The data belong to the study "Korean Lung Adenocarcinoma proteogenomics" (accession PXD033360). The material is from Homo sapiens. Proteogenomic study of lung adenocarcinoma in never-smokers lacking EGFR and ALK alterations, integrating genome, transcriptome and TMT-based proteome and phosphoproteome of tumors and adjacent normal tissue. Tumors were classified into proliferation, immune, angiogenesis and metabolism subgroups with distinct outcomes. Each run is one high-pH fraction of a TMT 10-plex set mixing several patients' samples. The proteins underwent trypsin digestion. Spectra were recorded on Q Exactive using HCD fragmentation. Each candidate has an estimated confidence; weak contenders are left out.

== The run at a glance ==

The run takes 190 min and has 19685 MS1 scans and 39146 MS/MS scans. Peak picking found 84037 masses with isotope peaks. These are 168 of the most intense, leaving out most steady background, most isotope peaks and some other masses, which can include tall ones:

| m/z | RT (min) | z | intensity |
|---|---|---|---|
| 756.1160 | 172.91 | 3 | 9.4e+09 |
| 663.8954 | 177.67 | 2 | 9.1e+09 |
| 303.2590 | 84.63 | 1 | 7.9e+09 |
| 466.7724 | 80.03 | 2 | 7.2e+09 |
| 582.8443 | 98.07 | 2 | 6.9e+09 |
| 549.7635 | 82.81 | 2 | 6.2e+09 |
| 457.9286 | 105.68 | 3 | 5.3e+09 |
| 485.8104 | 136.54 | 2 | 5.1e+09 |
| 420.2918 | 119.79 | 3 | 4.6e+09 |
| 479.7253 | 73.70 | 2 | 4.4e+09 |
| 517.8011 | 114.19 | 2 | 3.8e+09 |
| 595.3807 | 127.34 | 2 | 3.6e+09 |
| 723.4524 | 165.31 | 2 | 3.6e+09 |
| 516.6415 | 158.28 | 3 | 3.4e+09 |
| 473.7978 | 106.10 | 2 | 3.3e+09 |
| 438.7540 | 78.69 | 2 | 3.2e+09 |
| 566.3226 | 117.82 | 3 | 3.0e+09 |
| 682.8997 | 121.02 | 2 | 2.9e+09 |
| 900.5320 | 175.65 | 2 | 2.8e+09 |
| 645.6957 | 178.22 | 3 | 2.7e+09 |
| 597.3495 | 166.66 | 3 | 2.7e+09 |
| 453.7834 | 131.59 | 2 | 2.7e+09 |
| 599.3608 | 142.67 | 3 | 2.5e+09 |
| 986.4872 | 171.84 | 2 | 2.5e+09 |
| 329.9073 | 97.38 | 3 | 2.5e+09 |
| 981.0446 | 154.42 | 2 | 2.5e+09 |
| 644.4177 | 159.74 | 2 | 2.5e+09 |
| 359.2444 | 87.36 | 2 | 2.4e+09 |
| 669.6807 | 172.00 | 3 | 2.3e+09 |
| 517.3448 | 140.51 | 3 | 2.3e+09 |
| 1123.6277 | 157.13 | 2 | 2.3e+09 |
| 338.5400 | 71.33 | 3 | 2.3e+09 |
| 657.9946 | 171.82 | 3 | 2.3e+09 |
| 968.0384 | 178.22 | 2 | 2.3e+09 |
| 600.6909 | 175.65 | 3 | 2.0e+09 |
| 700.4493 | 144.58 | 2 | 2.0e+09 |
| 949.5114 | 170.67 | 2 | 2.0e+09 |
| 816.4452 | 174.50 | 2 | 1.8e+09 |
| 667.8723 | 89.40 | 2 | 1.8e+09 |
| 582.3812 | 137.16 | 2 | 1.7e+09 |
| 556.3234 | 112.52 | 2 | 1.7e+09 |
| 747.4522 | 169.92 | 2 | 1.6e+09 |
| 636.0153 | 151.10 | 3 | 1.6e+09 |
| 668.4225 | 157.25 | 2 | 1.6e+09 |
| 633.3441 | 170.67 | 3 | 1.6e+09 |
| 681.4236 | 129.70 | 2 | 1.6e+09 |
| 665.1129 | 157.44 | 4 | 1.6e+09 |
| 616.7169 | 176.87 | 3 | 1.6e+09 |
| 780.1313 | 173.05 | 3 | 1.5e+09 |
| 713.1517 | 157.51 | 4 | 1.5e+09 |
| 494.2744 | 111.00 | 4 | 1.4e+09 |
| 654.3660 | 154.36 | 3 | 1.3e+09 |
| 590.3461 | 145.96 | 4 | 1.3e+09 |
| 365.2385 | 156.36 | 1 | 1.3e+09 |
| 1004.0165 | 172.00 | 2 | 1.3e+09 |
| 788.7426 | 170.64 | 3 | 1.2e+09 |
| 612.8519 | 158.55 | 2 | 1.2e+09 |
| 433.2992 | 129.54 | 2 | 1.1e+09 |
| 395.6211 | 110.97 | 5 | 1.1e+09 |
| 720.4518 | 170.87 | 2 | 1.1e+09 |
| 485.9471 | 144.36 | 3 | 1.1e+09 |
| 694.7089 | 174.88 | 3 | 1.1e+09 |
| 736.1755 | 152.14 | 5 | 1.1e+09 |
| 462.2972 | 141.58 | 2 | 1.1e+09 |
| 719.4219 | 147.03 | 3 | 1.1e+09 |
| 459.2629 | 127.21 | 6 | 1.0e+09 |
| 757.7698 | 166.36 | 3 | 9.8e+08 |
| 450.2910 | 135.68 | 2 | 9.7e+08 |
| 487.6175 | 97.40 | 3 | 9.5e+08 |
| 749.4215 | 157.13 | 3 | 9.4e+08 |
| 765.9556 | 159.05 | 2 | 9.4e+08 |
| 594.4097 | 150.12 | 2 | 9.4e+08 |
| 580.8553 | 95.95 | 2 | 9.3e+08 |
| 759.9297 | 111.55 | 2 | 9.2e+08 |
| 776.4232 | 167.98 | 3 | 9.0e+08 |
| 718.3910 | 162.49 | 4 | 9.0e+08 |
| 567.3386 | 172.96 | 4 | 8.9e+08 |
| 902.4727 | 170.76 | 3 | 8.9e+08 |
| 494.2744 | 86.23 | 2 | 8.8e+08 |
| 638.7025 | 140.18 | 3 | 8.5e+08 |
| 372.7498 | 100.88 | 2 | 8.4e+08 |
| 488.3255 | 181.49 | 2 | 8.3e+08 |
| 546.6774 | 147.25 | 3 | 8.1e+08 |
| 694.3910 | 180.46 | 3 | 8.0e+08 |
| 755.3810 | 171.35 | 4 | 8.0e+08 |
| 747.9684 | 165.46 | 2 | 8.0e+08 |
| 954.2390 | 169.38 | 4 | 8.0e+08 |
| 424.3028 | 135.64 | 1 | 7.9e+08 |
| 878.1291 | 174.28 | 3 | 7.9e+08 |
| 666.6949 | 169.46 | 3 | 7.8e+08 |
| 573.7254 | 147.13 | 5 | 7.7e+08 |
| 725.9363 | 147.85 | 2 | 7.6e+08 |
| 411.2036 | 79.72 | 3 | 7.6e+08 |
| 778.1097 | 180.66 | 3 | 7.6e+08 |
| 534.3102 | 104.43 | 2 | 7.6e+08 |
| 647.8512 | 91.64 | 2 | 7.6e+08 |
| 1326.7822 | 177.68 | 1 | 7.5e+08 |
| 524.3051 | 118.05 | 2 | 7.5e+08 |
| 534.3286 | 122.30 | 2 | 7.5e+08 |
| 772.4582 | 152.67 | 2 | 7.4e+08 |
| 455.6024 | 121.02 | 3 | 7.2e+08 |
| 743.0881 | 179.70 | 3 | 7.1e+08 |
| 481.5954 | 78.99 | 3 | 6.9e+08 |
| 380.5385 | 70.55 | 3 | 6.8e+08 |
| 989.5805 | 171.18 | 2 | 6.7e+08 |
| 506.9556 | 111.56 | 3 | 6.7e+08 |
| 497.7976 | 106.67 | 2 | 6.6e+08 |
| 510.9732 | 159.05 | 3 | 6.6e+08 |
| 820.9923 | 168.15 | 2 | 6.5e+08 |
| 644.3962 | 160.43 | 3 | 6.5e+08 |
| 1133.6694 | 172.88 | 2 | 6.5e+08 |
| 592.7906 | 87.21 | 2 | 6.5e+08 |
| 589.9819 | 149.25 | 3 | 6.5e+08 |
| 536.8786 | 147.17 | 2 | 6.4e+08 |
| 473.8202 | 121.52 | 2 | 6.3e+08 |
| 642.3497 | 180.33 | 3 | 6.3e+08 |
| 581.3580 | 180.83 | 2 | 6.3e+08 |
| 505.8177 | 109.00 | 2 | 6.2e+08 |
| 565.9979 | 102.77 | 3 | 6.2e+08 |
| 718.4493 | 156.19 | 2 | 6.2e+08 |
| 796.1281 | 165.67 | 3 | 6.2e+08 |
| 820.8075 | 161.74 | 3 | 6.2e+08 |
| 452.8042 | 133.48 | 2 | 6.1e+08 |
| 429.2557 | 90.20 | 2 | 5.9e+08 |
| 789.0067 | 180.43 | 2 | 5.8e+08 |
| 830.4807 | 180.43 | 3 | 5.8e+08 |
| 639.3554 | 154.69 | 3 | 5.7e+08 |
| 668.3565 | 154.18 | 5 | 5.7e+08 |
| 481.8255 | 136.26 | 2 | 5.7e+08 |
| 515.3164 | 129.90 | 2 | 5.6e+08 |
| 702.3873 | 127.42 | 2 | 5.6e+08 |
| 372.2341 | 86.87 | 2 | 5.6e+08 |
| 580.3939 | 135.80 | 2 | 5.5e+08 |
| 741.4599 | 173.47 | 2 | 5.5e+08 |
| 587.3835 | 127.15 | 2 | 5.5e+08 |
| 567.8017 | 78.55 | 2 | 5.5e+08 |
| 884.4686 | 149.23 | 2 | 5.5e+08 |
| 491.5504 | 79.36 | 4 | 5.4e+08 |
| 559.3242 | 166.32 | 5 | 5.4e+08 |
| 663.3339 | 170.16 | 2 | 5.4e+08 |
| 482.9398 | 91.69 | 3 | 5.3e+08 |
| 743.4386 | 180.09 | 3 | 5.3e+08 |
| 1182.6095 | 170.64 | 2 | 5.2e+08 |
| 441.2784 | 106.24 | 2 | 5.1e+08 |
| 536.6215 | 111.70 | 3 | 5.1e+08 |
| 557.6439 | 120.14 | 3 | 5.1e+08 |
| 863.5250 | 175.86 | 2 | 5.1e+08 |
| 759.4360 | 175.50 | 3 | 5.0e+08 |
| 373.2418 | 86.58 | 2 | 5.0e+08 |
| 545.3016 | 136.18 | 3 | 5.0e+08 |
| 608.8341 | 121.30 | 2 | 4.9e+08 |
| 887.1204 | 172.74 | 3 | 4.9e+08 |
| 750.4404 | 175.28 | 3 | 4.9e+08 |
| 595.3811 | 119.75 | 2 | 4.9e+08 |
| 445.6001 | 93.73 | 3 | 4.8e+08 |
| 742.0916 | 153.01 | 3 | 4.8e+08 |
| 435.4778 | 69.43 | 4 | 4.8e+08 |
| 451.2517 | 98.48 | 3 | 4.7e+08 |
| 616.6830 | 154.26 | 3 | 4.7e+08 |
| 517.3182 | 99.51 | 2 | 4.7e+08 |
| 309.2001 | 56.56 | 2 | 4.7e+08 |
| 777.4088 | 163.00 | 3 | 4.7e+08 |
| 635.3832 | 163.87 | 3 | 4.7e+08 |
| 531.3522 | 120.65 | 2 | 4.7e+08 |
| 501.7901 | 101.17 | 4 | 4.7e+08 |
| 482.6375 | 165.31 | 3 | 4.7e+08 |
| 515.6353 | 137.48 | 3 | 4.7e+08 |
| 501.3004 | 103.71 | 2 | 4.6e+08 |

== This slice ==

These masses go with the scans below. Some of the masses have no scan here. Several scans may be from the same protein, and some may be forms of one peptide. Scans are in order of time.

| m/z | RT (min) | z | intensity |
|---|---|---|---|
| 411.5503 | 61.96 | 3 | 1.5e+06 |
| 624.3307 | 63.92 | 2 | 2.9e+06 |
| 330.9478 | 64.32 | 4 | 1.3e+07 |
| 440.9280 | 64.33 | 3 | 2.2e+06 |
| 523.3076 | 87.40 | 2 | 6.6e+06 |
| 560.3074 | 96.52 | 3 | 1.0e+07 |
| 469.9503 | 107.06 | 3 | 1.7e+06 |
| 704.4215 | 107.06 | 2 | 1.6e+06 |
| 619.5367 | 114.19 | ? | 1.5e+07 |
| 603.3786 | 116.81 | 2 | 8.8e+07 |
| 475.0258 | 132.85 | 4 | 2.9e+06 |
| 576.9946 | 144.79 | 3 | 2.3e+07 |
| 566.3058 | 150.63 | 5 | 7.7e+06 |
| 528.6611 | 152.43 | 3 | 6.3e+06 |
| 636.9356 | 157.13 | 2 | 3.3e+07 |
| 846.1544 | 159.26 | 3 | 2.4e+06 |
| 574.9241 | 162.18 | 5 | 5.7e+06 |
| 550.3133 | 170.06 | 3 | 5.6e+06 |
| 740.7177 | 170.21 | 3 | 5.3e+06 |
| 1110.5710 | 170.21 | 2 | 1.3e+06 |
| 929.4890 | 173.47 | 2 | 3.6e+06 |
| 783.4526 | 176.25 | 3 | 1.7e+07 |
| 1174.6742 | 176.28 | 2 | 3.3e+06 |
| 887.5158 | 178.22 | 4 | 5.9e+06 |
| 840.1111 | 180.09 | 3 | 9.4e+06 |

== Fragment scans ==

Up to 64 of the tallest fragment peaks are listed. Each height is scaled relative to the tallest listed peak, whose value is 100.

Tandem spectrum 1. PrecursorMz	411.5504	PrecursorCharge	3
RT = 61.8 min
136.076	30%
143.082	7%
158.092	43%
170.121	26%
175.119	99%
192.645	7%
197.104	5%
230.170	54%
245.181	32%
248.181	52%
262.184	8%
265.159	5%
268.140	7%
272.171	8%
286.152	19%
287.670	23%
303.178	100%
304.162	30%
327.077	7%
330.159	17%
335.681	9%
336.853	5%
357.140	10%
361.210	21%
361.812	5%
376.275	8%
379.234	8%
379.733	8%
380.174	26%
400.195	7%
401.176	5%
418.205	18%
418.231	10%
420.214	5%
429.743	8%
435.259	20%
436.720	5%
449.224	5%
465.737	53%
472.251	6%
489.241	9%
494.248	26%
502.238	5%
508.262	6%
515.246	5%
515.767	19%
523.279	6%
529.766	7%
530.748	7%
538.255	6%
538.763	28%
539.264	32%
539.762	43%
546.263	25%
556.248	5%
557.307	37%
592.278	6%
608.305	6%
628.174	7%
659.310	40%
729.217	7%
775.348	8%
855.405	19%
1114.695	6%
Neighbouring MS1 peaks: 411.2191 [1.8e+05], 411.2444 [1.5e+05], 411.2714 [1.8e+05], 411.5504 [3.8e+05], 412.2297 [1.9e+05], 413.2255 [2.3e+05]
Peak annotations: {"175.119": "y1+", "303.178": "y3+", "418.205": "y4+", "489.241": "y5+", "546.263": "y6+", "659.310": "y7+", "330.159": "y7++", "436.720": "y9++", "361.210": "b1+", "418.231": "b2+", "287.670": "b3++", "465.737": "b7++", "494.248": "b8++", "529.766": "b9++", "158.092": "y1-NH3+", "286.152": "y3-NH3+", "400.195": "y4-H2O+", "401.176": "y4-NH3+", "855.405": "y9-NH3+", "557.307": "b3-NH3+", "335.681": "b4-NH3++", "357.140": "internal-P(ox)GAD", "230.170": "whole tag"}
First choice: (tmt)-MGRP(ox)GADGAR
Confidence: high
Protein: Collagen alpha-3(V) chain (COL5A3, P25940)

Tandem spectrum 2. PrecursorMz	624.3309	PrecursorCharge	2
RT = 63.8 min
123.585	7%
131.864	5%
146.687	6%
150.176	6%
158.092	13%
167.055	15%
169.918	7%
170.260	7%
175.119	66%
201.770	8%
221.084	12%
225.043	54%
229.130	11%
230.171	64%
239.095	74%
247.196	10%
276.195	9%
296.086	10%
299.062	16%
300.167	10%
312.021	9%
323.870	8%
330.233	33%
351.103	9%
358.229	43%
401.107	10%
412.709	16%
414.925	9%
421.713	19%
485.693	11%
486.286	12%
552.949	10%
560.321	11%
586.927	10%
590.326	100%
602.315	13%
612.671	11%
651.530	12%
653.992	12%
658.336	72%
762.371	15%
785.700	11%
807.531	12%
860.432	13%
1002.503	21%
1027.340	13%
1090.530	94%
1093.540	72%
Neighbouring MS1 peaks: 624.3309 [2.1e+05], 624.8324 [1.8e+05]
Peak annotations: {"175.119": "y1+", "590.326": "y6+", "762.371": "y8+", "358.229": "b1+", "486.286": "b2+", "658.336": "b4+", "860.432": "b6+", "1002.503": "b8+", "158.092": "y1-NH3+", "229.130": "y2-NH3+", "300.167": "y3-NH3+", "330.233": "a1+", "230.171": "whole tag"}
First choice: (tmt)-QQGDTTAAAR
Confidence: high
Protein: Coiled-coil and C2 domain-containing protein 1A (CC2D1A, Q6P1N0)

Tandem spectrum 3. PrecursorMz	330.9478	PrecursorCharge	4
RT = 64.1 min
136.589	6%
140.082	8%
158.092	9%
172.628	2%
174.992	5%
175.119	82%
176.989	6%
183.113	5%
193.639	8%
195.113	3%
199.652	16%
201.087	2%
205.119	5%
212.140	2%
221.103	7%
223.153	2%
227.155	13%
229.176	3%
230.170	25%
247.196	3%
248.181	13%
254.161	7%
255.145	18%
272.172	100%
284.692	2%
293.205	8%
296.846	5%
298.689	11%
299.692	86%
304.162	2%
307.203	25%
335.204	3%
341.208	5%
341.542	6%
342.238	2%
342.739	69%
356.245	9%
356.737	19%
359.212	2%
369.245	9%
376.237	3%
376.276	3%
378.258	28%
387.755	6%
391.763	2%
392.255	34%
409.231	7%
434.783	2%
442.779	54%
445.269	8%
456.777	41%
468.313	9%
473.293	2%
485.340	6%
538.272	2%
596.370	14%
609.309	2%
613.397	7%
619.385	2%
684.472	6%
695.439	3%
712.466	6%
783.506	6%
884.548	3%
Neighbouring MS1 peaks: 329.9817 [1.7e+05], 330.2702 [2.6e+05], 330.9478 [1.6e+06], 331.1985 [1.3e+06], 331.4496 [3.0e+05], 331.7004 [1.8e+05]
Peak annotations: {"175.119": "y1+", "272.172": "y2+", "136.589": "y2++", "409.231": "y3+", "205.119": "y3++", "538.272": "y4+", "609.309": "y5+", "193.639": "b1++", "485.340": "b2+", "613.397": "b3+", "307.203": "b3++", "712.466": "b4+", "356.737": "b4++", "783.506": "b5+", "392.255": "b5++", "456.777": "b6++", "158.092": "y1-NH3+", "254.161": "y2-H2O+", "255.145": "y2-NH3+", "468.313": "b2-NH3+", "596.370": "b3-NH3+", "298.689": "b3-NH3++", "695.439": "b4-NH3+", "684.472": "a4+", "201.087": "internal-AE", "230.170": "whole tag"}
First choice: (tmt)-RVQVAEHPR
Confidence: very high
Protein: N-acetylgalactosamine kinase (GALK2, Q01415)

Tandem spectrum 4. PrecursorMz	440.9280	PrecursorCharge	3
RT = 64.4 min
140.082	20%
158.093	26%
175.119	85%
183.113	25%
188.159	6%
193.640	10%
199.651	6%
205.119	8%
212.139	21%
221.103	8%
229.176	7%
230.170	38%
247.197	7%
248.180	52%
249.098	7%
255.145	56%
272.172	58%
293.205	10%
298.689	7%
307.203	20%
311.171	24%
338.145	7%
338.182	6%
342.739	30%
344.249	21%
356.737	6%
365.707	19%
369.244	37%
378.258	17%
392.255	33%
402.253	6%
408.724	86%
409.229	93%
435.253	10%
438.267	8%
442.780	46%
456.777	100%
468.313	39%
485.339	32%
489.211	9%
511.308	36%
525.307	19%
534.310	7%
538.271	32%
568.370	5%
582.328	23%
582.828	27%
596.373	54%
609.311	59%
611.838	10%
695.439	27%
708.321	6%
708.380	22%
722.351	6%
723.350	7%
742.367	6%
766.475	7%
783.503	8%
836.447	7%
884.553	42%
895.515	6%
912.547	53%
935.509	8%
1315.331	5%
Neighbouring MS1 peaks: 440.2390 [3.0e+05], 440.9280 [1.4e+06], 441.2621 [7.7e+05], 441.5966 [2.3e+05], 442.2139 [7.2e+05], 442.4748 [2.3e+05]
The same neutral mass as scan 3, in a different charge state and at about the same time. Shared peaks include that scan's b5++, b6++, y1+, y2+, y3+, y3++, y4+ and y5+.
Peak annotations: {"175.119": "y1+", "272.172": "y2+", "409.229": "y3+", "205.119": "y3++", "538.271": "y4+", "609.311": "y5+", "708.380": "y6+", "935.509": "y8+", "193.640": "b1++", "485.339": "b2+", "307.203": "b3++", "356.737": "b4++", "783.503": "b5+", "392.255": "b5++", "912.547": "b6+", "456.777": "b6++", "525.307": "b7++", "158.093": "y1-NH3+", "255.145": "y2-NH3+", "468.313": "b2-NH3+", "596.373": "b3-NH3+", "298.689": "b3-NH3++", "695.439": "b4-NH3+", "766.475": "b5-NH3+", "895.515": "b6-NH3+", "884.553": "a6+", "435.253": "p-NH3+++", "338.145": "internal-AEH", "230.170": "whole tag"}
First choice: (tmt)-RVQVAEHPR
Confidence: very high
Protein: N-acetylgalactosamine kinase (GALK2, Q01415)

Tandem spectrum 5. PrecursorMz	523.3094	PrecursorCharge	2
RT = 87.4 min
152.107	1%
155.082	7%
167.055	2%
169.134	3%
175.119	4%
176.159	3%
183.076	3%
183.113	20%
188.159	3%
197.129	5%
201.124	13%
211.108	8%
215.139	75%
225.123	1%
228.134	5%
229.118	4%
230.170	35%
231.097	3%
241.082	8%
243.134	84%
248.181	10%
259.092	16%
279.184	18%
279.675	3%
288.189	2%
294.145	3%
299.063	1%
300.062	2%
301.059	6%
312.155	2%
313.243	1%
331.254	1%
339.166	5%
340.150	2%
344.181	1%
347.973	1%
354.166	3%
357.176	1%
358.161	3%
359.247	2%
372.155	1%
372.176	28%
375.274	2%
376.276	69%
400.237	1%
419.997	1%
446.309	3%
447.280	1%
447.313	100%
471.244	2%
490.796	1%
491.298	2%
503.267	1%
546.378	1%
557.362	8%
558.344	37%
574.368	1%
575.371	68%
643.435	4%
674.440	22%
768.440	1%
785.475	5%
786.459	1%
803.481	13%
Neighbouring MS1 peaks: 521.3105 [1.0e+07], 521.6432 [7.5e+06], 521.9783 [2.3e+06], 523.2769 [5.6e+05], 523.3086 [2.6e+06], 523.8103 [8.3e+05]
Peak annotations: {"376.276": "y1+", "447.313": "y2+", "575.371": "y3+", "674.440": "y4+", "803.481": "y5+", "243.134": "b2+", "372.176": "b3+", "471.244": "b4+", "359.247": "y1-NH3+", "557.362": "y3-H2O+", "558.344": "y3-NH3+", "785.475": "y5-H2O+", "786.459": "y5-NH3+", "225.123": "b2-H2O+", "354.166": "b3-H2O+", "215.139": "a2+", "344.181": "a3+", "201.124": "internal-EV-CO", "211.108": "internal-EV-H2O", "228.134": "internal-VQ", "229.118": "internal-EV", "231.097": "internal-EE-CO", "241.082": "internal-EE-H2O", "259.092": "internal-EE", "339.166": "internal-EVQ-H2O", "340.150": "internal-EEV-H2O", "357.176": "internal-EVQ", "358.161": "internal-EEV", "230.170": "whole tag"}
First choice: LEEVQAK(tmt)
Confidence: very high
Protein: N-acetylgalactosamine kinase (GALK2, Q01415)

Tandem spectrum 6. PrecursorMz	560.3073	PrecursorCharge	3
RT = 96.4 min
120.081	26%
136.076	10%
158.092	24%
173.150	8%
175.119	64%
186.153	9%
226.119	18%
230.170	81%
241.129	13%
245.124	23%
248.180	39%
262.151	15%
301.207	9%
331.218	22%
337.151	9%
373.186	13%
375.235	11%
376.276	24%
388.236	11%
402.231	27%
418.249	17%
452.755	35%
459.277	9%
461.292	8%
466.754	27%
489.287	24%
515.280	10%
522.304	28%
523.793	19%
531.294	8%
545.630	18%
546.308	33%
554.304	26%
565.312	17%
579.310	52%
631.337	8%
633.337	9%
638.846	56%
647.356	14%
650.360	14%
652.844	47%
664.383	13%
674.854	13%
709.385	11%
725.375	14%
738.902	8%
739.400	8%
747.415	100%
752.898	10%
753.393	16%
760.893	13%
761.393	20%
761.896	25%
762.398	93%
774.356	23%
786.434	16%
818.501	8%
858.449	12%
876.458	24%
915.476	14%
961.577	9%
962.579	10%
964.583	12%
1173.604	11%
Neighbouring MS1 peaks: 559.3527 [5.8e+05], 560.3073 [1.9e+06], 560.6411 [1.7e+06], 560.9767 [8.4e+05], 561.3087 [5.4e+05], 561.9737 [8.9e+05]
Peak annotations: {"175.119": "y1+", "262.151": "y2+", "375.235": "y3+", "522.304": "y4+", "650.360": "y5+", "747.415": "y6+", "876.458": "y7+", "631.337": "y11++", "674.854": "y12++", "331.218": "b1+", "418.249": "b2+", "489.287": "b3+", "546.308": "b4+", "647.356": "b5+", "402.231": "b6++", "466.754": "b7++", "515.280": "b8++", "579.310": "b9++", "652.844": "b10++", "709.385": "b11++", "752.898": "b12++", "158.092": "y1-NH3+", "245.124": "y2-NH3+", "633.337": "y5-NH3+", "858.449": "y7-H2O+", "1173.604": "y10-NH3+", "786.434": "b6-NH3+", "915.476": "b7-NH3+", "461.292": "a3+", "554.304": "p-H2O+++", "226.119": "internal-PQ", "373.186": "internal-PQF", "120.081": "immonium F", "230.170": "whole tag", "753.393": "b12++ 13C"}
First choice: (tmt)-TSAGTRQ(deam)PQFISR
Confidence: very high
Protein: Vitronectin (VTN, P04004)

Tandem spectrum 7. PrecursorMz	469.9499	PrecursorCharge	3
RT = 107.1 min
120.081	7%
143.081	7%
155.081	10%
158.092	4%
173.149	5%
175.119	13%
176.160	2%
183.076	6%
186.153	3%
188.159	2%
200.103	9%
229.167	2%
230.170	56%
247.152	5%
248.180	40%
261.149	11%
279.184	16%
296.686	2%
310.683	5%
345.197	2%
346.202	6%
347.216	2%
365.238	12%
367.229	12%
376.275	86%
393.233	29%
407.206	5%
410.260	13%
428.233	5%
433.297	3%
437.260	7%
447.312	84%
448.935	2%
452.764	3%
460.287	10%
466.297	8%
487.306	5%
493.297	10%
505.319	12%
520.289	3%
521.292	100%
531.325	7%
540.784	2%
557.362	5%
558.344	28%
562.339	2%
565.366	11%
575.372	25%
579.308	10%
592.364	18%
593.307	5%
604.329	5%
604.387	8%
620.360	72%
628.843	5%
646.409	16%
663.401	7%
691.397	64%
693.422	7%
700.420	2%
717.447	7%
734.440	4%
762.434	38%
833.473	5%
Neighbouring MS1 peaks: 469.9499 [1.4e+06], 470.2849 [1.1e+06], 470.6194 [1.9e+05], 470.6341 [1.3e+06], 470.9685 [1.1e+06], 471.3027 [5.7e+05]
Peak annotations: {"376.275": "y1+", "447.312": "y2+", "575.372": "y3+", "646.409": "y4+", "717.447": "y5+", "393.233": "b1+", "521.292": "b2+", "620.360": "b3+", "691.397": "b4+", "762.434": "b5+", "833.473": "b6+", "557.362": "y3-H2O+", "558.344": "y3-NH3+", "700.420": "y5-NH3+", "365.238": "a1+", "493.297": "a2+", "592.364": "a3+", "663.401": "a4+", "734.440": "a5+", "143.081": "internal-AA", "200.103": "internal-AQ", "230.170": "whole tag"}
First choice: (tmt)-YQVAAAQAK(tmt)
Confidence: very high
Protein: Coiled-coil and C2 domain-containing protein 1A (CC2D1A, Q6P1N0)

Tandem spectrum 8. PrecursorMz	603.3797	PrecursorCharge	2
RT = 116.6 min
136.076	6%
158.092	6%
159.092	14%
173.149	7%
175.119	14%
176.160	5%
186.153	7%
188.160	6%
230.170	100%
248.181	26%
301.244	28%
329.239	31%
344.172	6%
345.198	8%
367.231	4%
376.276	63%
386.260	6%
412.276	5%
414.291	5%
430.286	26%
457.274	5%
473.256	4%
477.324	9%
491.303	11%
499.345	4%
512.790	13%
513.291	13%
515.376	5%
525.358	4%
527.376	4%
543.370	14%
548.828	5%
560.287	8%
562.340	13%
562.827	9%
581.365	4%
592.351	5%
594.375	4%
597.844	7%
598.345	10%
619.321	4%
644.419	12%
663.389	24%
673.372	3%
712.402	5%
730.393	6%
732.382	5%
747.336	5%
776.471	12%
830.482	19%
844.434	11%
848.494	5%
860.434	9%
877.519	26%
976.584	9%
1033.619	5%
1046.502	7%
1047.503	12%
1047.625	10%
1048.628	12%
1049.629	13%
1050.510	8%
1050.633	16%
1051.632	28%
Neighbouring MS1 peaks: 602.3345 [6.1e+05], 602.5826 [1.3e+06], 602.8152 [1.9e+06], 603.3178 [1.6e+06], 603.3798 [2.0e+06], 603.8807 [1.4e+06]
Peak annotations: {"376.276": "y1+", "491.303": "y2+", "562.340": "y3+", "663.389": "y4+", "776.471": "y5+", "877.519": "y6+", "329.239": "b1+", "430.286": "b2+", "543.370": "b3+", "644.419": "b4+", "830.482": "b6+", "412.276": "b2-H2O+", "525.358": "b3-H2O+", "301.244": "a1+", "515.376": "a3+", "594.375": "p-H2O++", "230.170": "whole tag"}
First choice: (tmt)-VTITADK(tmt)
Confidence: low
Also possible: (tmt)-VTLTADK(tmt), low
Mass alone cannot separate the I and L versions.
Protein: Immunoglobulin heavy variable 1-69 (IGHV1-69, P01742) (or a close relative)
Likely co-fragmented peptide: (tmt)-DQSLGNWR, 2+, precursor 602.82. Ions: y1+ 175.119, b2+ 473.256, b3+ 560.287, b4+ 673.372, b5+ 730.393, y6+ 732.382, b6+ 844.434, y7+ 860.434

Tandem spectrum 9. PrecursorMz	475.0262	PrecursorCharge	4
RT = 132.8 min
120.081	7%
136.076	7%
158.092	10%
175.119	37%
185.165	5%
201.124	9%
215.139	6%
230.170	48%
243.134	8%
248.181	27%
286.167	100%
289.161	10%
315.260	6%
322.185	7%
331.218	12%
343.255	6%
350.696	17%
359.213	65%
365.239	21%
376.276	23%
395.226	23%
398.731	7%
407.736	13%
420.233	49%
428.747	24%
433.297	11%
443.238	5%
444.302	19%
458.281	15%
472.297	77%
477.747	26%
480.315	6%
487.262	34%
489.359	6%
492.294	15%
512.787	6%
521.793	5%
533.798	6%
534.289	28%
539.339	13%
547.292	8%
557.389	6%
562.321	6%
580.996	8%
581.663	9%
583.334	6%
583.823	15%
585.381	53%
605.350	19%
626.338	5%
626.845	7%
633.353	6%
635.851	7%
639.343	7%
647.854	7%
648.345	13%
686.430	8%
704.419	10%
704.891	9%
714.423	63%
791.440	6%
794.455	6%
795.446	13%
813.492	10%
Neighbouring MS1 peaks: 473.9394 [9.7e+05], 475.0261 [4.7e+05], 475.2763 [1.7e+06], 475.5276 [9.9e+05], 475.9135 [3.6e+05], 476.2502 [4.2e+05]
Peak annotations: {"175.119": "y1+", "289.161": "y3+", "487.262": "y5+", "322.185": "y6++", "428.747": "y8++", "286.167": "y8+++", "395.226": "y11+++", "359.213": "b1+", "472.297": "b2+", "585.381": "b3+", "714.423": "b4+", "813.492": "b5+", "158.092": "y1-NH3+", "626.338": "y6-NH3+", "420.233": "y8-NH3++", "477.747": "y9-NH3++", "533.798": "y10-H2O++", "534.289": "y10-NH3++", "583.334": "y11-H2O++", "583.823": "y11-NH3++", "647.854": "y12-H2O++", "648.345": "y12-NH3++", "704.891": "y13-NH3++", "331.218": "a1+", "444.302": "a2+", "557.389": "a3+", "686.430": "a4+", "215.139": "internal-LE-CO", "243.134": "internal-LE", "230.170": "whole tag"}
First choice: (tmt)-EILEVLDGRRPTGGR
Confidence: high
Protein: Coiled-coil and C2 domain-containing protein 1A (CC2D1A, Q6P1N0)

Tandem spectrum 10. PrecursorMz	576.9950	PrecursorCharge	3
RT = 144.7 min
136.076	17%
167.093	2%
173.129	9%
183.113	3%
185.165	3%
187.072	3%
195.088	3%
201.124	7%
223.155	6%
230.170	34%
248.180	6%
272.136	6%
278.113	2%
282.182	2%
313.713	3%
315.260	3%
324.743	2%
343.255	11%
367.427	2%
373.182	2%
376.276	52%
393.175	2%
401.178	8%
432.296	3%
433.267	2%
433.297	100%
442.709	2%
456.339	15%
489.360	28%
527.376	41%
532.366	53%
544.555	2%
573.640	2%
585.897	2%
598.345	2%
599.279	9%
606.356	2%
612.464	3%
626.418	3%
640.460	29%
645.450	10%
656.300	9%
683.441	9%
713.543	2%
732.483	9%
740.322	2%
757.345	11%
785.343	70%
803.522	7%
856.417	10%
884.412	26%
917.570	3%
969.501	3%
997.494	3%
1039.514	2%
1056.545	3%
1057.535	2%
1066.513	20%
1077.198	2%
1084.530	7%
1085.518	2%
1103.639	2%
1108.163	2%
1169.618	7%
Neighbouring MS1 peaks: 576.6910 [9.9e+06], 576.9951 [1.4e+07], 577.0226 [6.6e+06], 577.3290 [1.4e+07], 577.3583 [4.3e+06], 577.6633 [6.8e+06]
Peak annotations: {"376.276": "y1+", "433.297": "y2+", "532.366": "y3+", "645.450": "y4+", "732.483": "y5+", "272.136": "b2+", "401.178": "b3+", "599.279": "b5+", "656.300": "b6+", "785.343": "b7+", "393.175": "b7++", "884.412": "b8+", "442.709": "b8++", "997.494": "b9+", "1084.530": "b10+", "1066.513": "b10-H2O+", "373.182": "a3+", "757.345": "a7+", "856.417": "a8+", "969.501": "a9+", "173.129": "internal-LS-CO", "183.113": "internal-LS-H2O", "187.072": "internal-GE", "201.124": "internal-LS", "230.170": "whole tag"}
First choice: RDEPTGEVLSLVGK(tmt)
Confidence: very high
Protein: U5 small nuclear ribonucleoprotein 200 kDa helicase (SNRNP200, O75643)

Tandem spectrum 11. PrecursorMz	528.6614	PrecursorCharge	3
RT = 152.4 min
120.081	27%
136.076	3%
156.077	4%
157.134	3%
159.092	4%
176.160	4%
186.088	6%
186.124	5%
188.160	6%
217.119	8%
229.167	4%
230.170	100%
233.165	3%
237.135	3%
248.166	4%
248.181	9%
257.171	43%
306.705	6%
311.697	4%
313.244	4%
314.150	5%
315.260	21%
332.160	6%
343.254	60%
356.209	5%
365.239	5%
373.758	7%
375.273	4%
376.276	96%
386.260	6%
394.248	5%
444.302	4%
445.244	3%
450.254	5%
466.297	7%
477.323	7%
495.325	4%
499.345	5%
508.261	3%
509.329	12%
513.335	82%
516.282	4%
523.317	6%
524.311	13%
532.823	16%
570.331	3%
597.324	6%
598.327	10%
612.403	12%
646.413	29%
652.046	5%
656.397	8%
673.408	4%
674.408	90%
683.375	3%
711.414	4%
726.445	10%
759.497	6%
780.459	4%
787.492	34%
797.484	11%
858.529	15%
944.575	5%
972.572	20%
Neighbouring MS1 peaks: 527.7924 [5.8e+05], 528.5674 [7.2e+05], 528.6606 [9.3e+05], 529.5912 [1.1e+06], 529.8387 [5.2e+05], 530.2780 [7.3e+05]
Peak annotations: {"376.276": "y1+", "513.335": "y2+", "257.171": "y2++", "612.403": "y3+", "306.705": "y3++", "726.445": "y4+", "797.484": "y5+", "343.254": "b1+", "674.408": "b4+", "787.492": "b5+", "858.529": "b6+", "972.572": "b7+", "495.325": "y2-H2O+", "780.459": "y5-NH3+", "509.329": "b3-H2O+", "656.397": "b4-H2O+", "315.260": "a1+", "499.345": "a3+", "646.413": "a4+", "759.497": "a5+", "944.575": "a7+", "186.088": "internal-AN", "237.135": "internal-VH", "314.150": "internal-PSF-H2O", "332.160": "internal-PSF", "445.244": "internal-PSFL", "516.282": "internal-PSFLA", "120.081": "immonium F", "230.170": "whole tag"}
First choice: (tmt)-LPSFLANVHK(tmt)
Confidence: very high
Protein: N-acetylgalactosamine kinase (GALK2, Q01415)

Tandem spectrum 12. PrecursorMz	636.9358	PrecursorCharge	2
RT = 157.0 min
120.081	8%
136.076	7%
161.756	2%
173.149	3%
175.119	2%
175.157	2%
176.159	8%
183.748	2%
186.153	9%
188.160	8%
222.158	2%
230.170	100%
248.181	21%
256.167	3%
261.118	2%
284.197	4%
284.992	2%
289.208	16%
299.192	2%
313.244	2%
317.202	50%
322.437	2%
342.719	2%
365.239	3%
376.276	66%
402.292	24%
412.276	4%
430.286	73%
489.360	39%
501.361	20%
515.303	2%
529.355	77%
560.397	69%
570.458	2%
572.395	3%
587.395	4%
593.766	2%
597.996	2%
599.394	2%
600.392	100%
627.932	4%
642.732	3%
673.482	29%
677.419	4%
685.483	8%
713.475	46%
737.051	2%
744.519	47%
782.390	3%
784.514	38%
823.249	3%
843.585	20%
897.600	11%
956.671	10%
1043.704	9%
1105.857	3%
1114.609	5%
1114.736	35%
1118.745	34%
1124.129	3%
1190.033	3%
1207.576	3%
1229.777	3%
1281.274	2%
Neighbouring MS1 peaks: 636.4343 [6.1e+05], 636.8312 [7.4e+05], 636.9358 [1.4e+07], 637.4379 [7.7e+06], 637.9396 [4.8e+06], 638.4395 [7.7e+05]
Peak annotations: {"376.276": "y1+", "489.360": "y2+", "560.397": "y3+", "673.482": "y4+", "744.519": "y5+", "843.585": "y6+", "956.671": "y7+", "317.202": "b1+", "430.286": "b2+", "529.355": "b3+", "600.392": "b4+", "713.475": "b5+", "784.514": "b6+", "897.600": "b7+", "412.276": "b2-H2O+", "289.208": "a1+", "402.292": "a2+", "501.361": "a3+", "572.395": "a4+", "685.483": "a5+", "627.932": "p-H2O++", "256.167": "internal-AIA", "284.197": "internal-LVA", "230.170": "whole tag"}
First choice: (tmt)-SLVAIALK(tmt)
Confidence: very high
Protein: Protein S100-A12 (S100A12, P80511)

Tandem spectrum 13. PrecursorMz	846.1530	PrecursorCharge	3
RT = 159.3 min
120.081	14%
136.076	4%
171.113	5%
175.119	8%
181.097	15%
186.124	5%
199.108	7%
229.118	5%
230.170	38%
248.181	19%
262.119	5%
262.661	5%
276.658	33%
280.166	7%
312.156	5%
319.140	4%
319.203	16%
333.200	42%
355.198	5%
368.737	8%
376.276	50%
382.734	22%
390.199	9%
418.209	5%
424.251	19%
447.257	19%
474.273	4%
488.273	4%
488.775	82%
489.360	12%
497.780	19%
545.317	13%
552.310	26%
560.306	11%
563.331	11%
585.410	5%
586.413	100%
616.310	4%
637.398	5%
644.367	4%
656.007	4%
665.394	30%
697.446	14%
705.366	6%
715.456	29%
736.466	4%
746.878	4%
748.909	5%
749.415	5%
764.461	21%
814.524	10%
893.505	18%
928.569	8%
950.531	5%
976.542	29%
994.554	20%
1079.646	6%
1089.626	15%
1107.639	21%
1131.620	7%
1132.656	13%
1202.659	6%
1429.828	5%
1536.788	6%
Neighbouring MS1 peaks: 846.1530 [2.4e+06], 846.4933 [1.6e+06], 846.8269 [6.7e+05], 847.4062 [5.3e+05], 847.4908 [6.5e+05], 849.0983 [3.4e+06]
Peak annotations: {"376.276": "y1+", "489.360": "y2+", "586.413": "y3+", "715.456": "y4+", "814.524": "y5+", "928.569": "y6+", "1132.656": "y8+", "1429.828": "y11+", "424.251": "b2+", "552.310": "b3+", "276.658": "b3++", "665.394": "b4+", "333.200": "b4++", "764.461": "b5+", "382.734": "b5++", "893.505": "b6+", "447.257": "b6++", "994.554": "b7+", "497.780": "b7++", "1107.639": "b8+", "697.446": "y4-H2O+", "976.542": "b7-H2O+", "488.775": "b7-H2O++", "1089.626": "b8-H2O+", "545.317": "b8-H2O++", "644.367": "b10-H2O++", "637.398": "a4+", "736.466": "a5+", "1079.646": "a8+", "171.113": "internal-PT-CO", "181.097": "internal-PT-H2O", "199.108": "internal-PT", "229.118": "internal-VE", "262.119": "internal-FN", "319.140": "internal-GFN", "355.198": "internal-PTVG", "418.209": "internal-VGFN", "616.310": "internal-PTVGFN", "120.081": "immonium F", "230.170": "whole tag"}
First choice: (tmt)-GHQLVETLPTVGFNVEPLK(tmt)
Confidence: very high
Protein: ADP-ribosylation factor-like protein 11 (ARL11, Q969Q4)

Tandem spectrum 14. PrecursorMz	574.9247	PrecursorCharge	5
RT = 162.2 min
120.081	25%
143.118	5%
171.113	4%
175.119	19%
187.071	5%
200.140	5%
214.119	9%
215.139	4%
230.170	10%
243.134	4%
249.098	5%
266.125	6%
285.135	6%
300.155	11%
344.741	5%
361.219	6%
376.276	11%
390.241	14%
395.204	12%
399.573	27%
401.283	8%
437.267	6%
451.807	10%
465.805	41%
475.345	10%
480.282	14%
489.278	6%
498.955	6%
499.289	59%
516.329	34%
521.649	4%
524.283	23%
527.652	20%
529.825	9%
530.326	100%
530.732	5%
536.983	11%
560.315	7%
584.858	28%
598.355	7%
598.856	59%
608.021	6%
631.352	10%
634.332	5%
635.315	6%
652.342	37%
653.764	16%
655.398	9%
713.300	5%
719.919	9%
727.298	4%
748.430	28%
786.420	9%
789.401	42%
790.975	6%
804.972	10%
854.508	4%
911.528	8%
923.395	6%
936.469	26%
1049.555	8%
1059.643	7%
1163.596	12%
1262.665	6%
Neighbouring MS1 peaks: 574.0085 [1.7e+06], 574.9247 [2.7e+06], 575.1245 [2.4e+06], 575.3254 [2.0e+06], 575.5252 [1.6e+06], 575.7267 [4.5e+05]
Peak annotations: {"175.119": "y1+", "361.219": "y3+", "524.283": "y4+", "652.342": "y5+", "789.401": "y6+", "395.204": "y6++", "936.469": "y7+", "1049.555": "y8+", "1163.596": "y9+", "1262.665": "y10+", "344.741": "b2++", "401.283": "b3++", "465.805": "b4++", "1059.643": "b5+", "530.326": "b5++", "598.856": "b6++", "399.573": "b6+++", "655.398": "b7++", "437.267": "b7+++", "719.919": "b8++", "480.282": "b8+++", "748.430": "b9++", "499.289": "b9+++", "804.972": "b10++", "536.983": "b10+++", "854.508": "b11++", "911.528": "b12++", "608.021": "b12+++", "634.332": "y5-H2O+", "635.315": "y5-NH3+", "143.118": "internal-GI-CO", "171.113": "internal-GI", "187.071": "internal-EG", "214.119": "internal-VN", "215.139": "internal-LE-CO", "243.134": "internal-LE", "266.125": "internal-HQ", "285.135": "internal-FH", "300.155": "internal-LEG", "120.081": "immonium F", "230.170": "whole tag"}
First choice: (tmt)-TK(tmt)LEEHLEGIVNIFHQYSVR
Confidence: very high
Protein: Protein S100-A12 (S100A12, P80511)

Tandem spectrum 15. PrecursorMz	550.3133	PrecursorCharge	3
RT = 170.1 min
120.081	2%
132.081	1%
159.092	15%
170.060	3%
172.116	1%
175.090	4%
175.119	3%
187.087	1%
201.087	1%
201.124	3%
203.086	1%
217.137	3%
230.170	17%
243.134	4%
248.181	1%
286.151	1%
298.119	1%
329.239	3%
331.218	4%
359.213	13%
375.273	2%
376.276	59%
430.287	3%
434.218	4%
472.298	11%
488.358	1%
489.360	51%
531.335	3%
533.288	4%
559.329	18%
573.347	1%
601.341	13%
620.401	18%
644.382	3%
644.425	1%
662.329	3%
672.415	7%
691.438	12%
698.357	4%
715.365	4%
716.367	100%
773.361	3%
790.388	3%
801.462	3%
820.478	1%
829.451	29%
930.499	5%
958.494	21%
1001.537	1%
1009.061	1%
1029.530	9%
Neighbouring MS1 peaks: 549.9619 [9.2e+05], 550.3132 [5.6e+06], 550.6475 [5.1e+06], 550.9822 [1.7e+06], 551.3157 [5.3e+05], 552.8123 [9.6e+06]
Peak annotations: {"376.276": "y1+", "489.360": "y2+", "620.401": "y3+", "691.438": "y4+", "820.478": "y5+", "359.213": "b1+", "472.298": "b2+", "601.341": "b3+", "716.367": "b4+", "829.451": "b5+", "958.494": "b6+", "1029.530": "b7+", "698.357": "b4-H2O+", "331.218": "a1+", "573.347": "a3+", "930.499": "a6+", "1001.537": "a7+", "175.090": "internal-AM-CO", "201.087": "internal-EA", "203.086": "internal-AM", "243.134": "internal-LE", "230.170": "whole tag"}
First choice: (tmt)-ELEDLEAMIK(tmt)
Confidence: very high
Protein: a variant or close relative of Pre-mRNA-processing factor 40 homolog A (PRPF40A, O75400)
Likely co-fragmented peptide: (tmt)-VTEIWQEVMQR, 3+, precursor 549.96. Ions: y1+ 175.119, b2+ 430.287, y3+ 434.218, y4+ 533.288, b3+ 559.329, y5+ 662.329, b4+ 672.415, y6+ 790.388

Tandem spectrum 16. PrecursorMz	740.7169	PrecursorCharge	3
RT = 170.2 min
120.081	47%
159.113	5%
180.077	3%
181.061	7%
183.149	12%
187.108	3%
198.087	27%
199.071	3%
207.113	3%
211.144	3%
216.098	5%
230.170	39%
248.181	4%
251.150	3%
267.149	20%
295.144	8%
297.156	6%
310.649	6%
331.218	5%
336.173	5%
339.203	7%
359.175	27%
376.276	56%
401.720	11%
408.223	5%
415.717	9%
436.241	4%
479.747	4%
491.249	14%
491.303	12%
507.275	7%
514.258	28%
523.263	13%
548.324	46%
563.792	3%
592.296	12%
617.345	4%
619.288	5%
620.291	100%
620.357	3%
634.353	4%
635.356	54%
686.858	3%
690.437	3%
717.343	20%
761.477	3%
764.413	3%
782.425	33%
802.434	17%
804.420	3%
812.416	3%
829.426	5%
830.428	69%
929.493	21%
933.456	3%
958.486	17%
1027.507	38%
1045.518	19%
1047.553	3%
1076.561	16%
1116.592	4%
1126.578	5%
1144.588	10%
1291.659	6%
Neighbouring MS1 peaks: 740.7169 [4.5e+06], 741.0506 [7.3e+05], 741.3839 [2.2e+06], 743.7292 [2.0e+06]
Peak annotations: {"376.276": "y1+", "491.303": "y2+", "548.324": "y3+", "635.356": "y4+", "782.425": "y5+", "929.493": "y6+", "1076.561": "y7+", "331.218": "b1+", "491.249": "b2+", "620.291": "b3+", "717.343": "b4+", "830.428": "b5+", "958.486": "b6+", "1045.518": "b7+", "1144.588": "b8+", "1291.659": "b9+", "617.345": "y4-H2O+", "764.413": "y5-H2O+", "686.858": "y10-H2O++", "812.416": "b5-H2O+", "1027.507": "b7-H2O+", "1126.578": "b8-H2O+", "592.296": "a3+", "802.434": "a5+", "1116.592": "a8+", "159.113": "internal-SV-CO", "183.149": "internal-PI-CO", "187.108": "internal-SV", "198.087": "internal-QS-H2O", "211.144": "internal-PI", "216.098": "internal-QS", "267.149": "internal-FF-CO", "295.144": "internal-FF", "339.203": "internal-PIQ", "120.081": "immonium F", "230.170": "whole tag"}
First choice: (tmt)-TC(cam)EPIQSVFFFSGDK(tmt)
Confidence: very high
Protein: Vitronectin (VTN, P04004)

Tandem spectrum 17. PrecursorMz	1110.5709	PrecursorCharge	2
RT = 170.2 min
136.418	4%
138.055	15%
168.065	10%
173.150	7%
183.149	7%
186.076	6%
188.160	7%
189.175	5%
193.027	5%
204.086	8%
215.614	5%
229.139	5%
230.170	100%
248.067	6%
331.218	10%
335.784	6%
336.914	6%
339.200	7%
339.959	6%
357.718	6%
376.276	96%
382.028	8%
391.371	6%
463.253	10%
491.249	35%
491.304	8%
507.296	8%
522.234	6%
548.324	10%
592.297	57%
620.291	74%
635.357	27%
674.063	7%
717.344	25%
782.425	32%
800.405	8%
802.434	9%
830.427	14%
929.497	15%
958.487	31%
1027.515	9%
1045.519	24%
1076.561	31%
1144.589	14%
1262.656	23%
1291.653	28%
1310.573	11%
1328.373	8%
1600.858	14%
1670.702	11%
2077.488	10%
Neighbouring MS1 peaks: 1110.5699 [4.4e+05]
The same neutral mass as scan 16, at another charge and at about the same time. The peaks in common include scan 16's b9+, y1+, y2+, y3+, y4+, y5+, y6+ and y7+.
Peak annotations: {"376.276": "y1+", "491.304": "y2+", "548.324": "y3+", "635.357": "y4+", "782.425": "y5+", "929.497": "y6+", "1076.561": "y7+", "1262.656": "y9+", "1600.858": "y12+", "331.218": "b1+", "491.249": "b2+", "620.291": "b3+", "717.344": "b4+", "830.427": "b5+", "958.487": "b6+", "1045.519": "b7+", "1144.589": "b8+", "1291.653": "b9+", "1027.515": "b7-H2O+", "463.253": "a2+", "592.297": "a3+", "802.434": "a5+", "339.200": "internal-PIQ", "230.170": "whole tag"}
First choice: (tmt)-TC(cam)EPIQSVFFFSGDK(tmt)
Confidence: very high
Protein: Vitronectin (VTN, P04004)

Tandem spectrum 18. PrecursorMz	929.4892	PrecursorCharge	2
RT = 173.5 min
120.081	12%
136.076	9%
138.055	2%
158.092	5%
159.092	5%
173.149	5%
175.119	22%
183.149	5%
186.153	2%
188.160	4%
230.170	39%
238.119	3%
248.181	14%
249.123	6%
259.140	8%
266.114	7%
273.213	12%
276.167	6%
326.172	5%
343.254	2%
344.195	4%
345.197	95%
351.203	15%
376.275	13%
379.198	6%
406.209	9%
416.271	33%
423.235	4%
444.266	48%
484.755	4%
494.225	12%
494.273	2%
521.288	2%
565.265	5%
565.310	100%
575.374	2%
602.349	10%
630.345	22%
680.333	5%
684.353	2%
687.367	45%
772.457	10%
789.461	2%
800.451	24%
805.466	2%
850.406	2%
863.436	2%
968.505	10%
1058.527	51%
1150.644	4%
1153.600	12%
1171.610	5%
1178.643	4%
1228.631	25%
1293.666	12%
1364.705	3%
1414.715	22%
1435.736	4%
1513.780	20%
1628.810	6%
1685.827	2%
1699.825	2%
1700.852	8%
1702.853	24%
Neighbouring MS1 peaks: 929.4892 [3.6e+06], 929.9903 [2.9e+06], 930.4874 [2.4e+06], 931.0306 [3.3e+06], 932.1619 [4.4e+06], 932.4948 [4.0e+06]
Peak annotations: {"175.119": "y1+", "276.167": "y2+", "423.235": "y3+", "494.273": "y4+", "565.310": "y5+", "680.333": "y6+", "1058.527": "y10+", "1171.610": "y11+", "1228.631": "y12+", "1414.715": "y13+", "1513.780": "y14+", "345.197": "b1+", "444.266": "b2+", "630.345": "b3+", "687.367": "b4+", "800.451": "b5+", "968.505": "b7+", "1178.643": "b9+", "1293.666": "b10+", "1364.705": "b11+", "1435.736": "b12+", "158.092": "y1-NH3+", "259.140": "y2-NH3+", "406.209": "y3-NH3+", "1153.600": "y11-H2O+", "416.271": "a2+", "602.349": "a3+", "772.457": "a5+", "1150.644": "a9+", "249.123": "internal-FT", "266.114": "internal-E(-h2o)GP", "326.172": "internal-PID", "379.198": "internal-IE(-h2o)GP", "120.081": "immonium F", "159.092": "immonium W", "230.170": "whole tag"}
First choice: (tmt)-DVWGIE(-h2o)GPIDAAFTR
Confidence: high
Protein: Vitronectin (VTN, P04004)

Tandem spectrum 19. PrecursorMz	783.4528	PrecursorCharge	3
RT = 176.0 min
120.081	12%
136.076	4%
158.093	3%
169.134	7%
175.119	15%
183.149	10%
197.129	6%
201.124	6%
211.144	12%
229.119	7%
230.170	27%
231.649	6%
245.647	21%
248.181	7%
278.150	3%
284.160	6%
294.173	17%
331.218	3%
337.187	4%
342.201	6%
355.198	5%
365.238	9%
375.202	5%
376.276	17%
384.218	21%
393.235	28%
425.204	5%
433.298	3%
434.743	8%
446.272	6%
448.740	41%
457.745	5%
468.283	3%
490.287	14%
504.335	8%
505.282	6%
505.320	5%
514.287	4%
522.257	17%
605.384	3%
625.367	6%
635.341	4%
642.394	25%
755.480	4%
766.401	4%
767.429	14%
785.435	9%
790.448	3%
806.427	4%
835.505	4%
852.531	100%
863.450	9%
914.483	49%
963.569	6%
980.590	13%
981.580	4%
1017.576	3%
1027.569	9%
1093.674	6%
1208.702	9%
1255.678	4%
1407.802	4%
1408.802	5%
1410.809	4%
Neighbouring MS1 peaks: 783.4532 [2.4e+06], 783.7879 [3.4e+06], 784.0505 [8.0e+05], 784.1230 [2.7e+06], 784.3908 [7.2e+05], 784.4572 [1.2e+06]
Peak annotations: {"175.119": "y1+", "446.272": "y4+", "642.394": "y6+", "755.480": "y7+", "852.531": "y8+", "980.590": "y9+", "1093.674": "y10+", "1208.702": "y11+", "393.235": "b1+", "490.287": "b2+", "785.435": "b5+", "914.483": "b6+", "1027.569": "b7+", "1255.678": "b9+", "158.093": "y1-NH3+", "625.367": "y6-NH3+", "835.505": "y8-NH3+", "963.569": "y9-NH3+", "767.429": "b5-H2O+", "365.238": "a1+", "169.134": "internal-PV-CO", "183.149": "internal-PL-CO", "197.129": "internal-PV", "201.124": "internal-LD-CO", "211.144": "internal-PL", "229.119": "internal-LD", "284.160": "internal-PVS", "342.201": "internal-LLD", "355.198": "internal-PVSA", "425.204": "internal-PPTE", "468.283": "internal-PVSAL", "522.257": "internal-PPPTE", "635.341": "internal-PPPTEL", "136.076": "immonium Y", "230.170": "whole tag"}
First choice: (tmt)-YPPPTELLDLQPLPVSALR
Confidence: very high
Protein: U5 small nuclear ribonucleoprotein 200 kDa helicase (SNRNP200, O75643)

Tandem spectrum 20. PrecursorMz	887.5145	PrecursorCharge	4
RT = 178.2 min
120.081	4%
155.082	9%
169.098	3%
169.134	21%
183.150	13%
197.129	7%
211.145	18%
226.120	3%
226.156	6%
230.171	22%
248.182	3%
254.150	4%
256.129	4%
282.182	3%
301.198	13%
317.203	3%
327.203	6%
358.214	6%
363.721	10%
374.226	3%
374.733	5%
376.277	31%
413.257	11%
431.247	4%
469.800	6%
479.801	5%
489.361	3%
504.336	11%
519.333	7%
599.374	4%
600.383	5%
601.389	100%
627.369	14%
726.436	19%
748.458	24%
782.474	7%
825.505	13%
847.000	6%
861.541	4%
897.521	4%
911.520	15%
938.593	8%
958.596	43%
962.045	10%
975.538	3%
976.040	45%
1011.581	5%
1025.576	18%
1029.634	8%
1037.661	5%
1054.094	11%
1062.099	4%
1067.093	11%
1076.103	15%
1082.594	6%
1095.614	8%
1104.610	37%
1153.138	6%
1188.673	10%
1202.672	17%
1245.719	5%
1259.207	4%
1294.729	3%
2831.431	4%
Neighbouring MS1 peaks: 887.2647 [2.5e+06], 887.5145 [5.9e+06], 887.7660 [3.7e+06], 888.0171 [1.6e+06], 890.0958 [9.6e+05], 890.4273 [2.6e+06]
Peak annotations: {"376.277": "y1+", "504.336": "y2+", "601.389": "y3+", "301.198": "y3++", "748.458": "y4+", "374.733": "y4++", "861.541": "y5+", "958.596": "y6+", "479.801": "y6++", "1029.634": "y7+", "317.203": "b1+", "374.226": "b2+", "431.247": "b3+", "627.369": "b5+", "726.436": "b6+", "825.505": "b7+", "938.593": "b8+", "1037.661": "b9+", "782.474": "b13++", "847.000": "b14++", "911.520": "b15++", "976.040": "b16++", "1025.576": "b17++", "1076.103": "b18++", "1104.610": "b19++", "1153.138": "b20++", "1202.672": "b21++", "1259.207": "b22++", "1294.729": "b23++", "1067.093": "b18-H2O++", "1095.614": "b19-H2O++", "599.374": "a5+", "155.082": "internal-GP", "169.098": "internal-AP", "169.134": "internal-PV-CO", "183.150": "internal-PL-CO", "197.129": "internal-PV", "211.145": "internal-PL", "226.120": "internal-PQ", "254.150": "internal-GPV", "256.129": "internal-TGP", "282.182": "internal-IAP", "358.214": "internal-PLF", "120.081": "immonium F", "230.171": "whole tag", "600.383": "a5+ 13C"}
First choice: (tmt)-SGGPVVVLVQLEREEEVTGPVIAPLFPQK(tmt) as its M+1 isotope
Confidence: very high
Protein: U5 small nuclear ribonucleoprotein 200 kDa helicase (SNRNP200, O75643)

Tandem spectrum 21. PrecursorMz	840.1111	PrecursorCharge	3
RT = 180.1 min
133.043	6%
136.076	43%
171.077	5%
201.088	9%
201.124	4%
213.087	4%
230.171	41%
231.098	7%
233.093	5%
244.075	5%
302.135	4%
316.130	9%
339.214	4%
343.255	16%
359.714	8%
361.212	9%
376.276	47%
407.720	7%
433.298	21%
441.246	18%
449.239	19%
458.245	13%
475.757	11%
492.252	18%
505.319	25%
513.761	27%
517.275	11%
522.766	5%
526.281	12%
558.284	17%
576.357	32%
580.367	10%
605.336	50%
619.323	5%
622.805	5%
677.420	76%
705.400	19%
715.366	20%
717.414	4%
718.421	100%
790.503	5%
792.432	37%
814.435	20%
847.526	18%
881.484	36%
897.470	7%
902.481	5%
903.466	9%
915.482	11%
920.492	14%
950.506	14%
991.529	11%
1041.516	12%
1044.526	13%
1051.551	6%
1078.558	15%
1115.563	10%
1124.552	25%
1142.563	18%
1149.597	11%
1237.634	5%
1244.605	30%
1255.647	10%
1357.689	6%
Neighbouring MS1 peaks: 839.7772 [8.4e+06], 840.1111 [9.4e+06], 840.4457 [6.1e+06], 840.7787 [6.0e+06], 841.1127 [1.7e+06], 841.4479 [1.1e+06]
Peak annotations: {"376.276": "y1+", "505.319": "y2+", "576.357": "y3+", "705.400": "y4+", "792.432": "y5+", "920.492": "y6+", "991.529": "y7+", "1078.558": "y8+", "1149.597": "y9+", "361.212": "b1+", "492.252": "b2+", "605.336": "b3+", "718.421": "b4+", "881.484": "b5+", "1041.516": "b6+", "1142.563": "b7+", "1255.647": "b8+", "902.481": "y6-H2O+", "903.466": "y6-NH3+", "1124.552": "b7-H2O+", "1237.634": "b8-H2O+", "201.088": "internal-EA", "133.043": "immonium C(cam)", "136.076": "immonium Y", "230.171": "whole tag"}
First choice: (tmt)-MMILYC(cam)TLLASAQSEAEK(tmt) as its M+1 isotope
Confidence: very high
Protein: U5 small nuclear ribonucleoprotein 200 kDa helicase (SNRNP200, O75643)

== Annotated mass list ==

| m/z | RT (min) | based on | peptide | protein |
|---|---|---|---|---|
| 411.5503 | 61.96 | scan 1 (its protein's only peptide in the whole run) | (tmt)-MGRP(ox)GADGAR | COL5A3 (rests on one peptide) |
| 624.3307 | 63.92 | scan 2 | (tmt)-QQGDTTAAAR | CC2D1A |
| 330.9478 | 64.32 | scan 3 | (tmt)-RVQVAEHPR | GALK2 |
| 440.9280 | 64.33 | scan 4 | (tmt)-RVQVAEHPR | GALK2 |
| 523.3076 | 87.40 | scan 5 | LEEVQAK(tmt) | GALK2 |
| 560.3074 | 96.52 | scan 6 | (tmt)-TSAGTRQ(deam)PQFISR | VTN |
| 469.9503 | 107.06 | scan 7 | (tmt)-YQVAAAQAK(tmt) | CC2D1A |
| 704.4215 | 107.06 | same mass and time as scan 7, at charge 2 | (tmt)-YQVAAAQAK(tmt) | CC2D1A |
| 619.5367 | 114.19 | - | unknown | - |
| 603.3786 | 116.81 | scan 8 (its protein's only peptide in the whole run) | (tmt)-VTITADK(tmt) (I or L uncertain) | IGHV1-69 (or a close relative) (rests on one peptide) |
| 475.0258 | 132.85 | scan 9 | (tmt)-EILEVLDGRRPTGGR | CC2D1A |
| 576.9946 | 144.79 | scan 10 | RDEPTGEVLSLVGK(tmt) | SNRNP200 |
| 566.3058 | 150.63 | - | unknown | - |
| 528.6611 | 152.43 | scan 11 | (tmt)-LPSFLANVHK(tmt) | GALK2 |
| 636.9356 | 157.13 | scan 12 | (tmt)-SLVAIALK(tmt) | S100A12 |
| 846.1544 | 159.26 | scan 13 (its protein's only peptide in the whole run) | (tmt)-GHQLVETLPTVGFNVEPLK(tmt) | ARL11 (rests on one peptide) |
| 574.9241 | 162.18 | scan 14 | (tmt)-TK(tmt)LEEHLEGIVNIFHQYSVR | S100A12 |
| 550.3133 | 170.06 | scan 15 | (tmt)-ELEDLEAMIK(tmt) | a variant or close relative of PRPF40A |
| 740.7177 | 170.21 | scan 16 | (tmt)-TC(cam)EPIQSVFFFSGDK(tmt) | VTN |
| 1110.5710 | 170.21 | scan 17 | (tmt)-TC(cam)EPIQSVFFFSGDK(tmt) | VTN |
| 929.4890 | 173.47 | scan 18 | (tmt)-DVWGIE(-h2o)GPIDAAFTR | VTN |
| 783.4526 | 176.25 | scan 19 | (tmt)-YPPPTELLDLQPLPVSALR | SNRNP200 |
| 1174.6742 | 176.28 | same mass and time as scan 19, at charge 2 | (tmt)-YPPPTELLDLQPLPVSALR | SNRNP200 |
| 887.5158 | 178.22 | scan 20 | (tmt)-SGGPVVVLVQLEREEEVTGPVIAPLFPQK(tmt) as its M+1 isotope | SNRNP200 |
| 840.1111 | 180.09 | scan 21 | (tmt)-MMILYC(cam)TLLASAQSEAEK(tmt) as its M+1 isotope | SNRNP200 |

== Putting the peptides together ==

- Scans 2, 7 and 9: 3 peptides of Coiled-coil and C2 domain-containing protein 1A (CC2D1A, Q6P1N0). These scans cover residues 276-285, 359-367 and 769-783 of its 951 residues.
- Scans 3, 4, 5 and 11: 3 peptides of N-acetylgalactosamine kinase (GALK2, Q01415). These scans cover residues 10-18, 268-274 and 417-426 of its 458 residues.
- Scans 6, 16, 17 and 18: 3 peptides of Vitronectin (VTN, P04004). These scans cover residues 198-212, 325-337 and 429-443 of its 478 residues.
- Scans 10, 19, 20 and 21: 4 peptides of U5 small nuclear ribonucleoprotein 200 kDa helicase (SNRNP200, O75643). These scans cover residues 33-46, 326-343, 1295-1313 and 2031-2059 of its 2136 residues.
- Scans 12 and 14: 2 peptides of Protein S100-A12 (S100A12, P80511). These scans cover residues 2-21 and 76-83 of its 92 residues.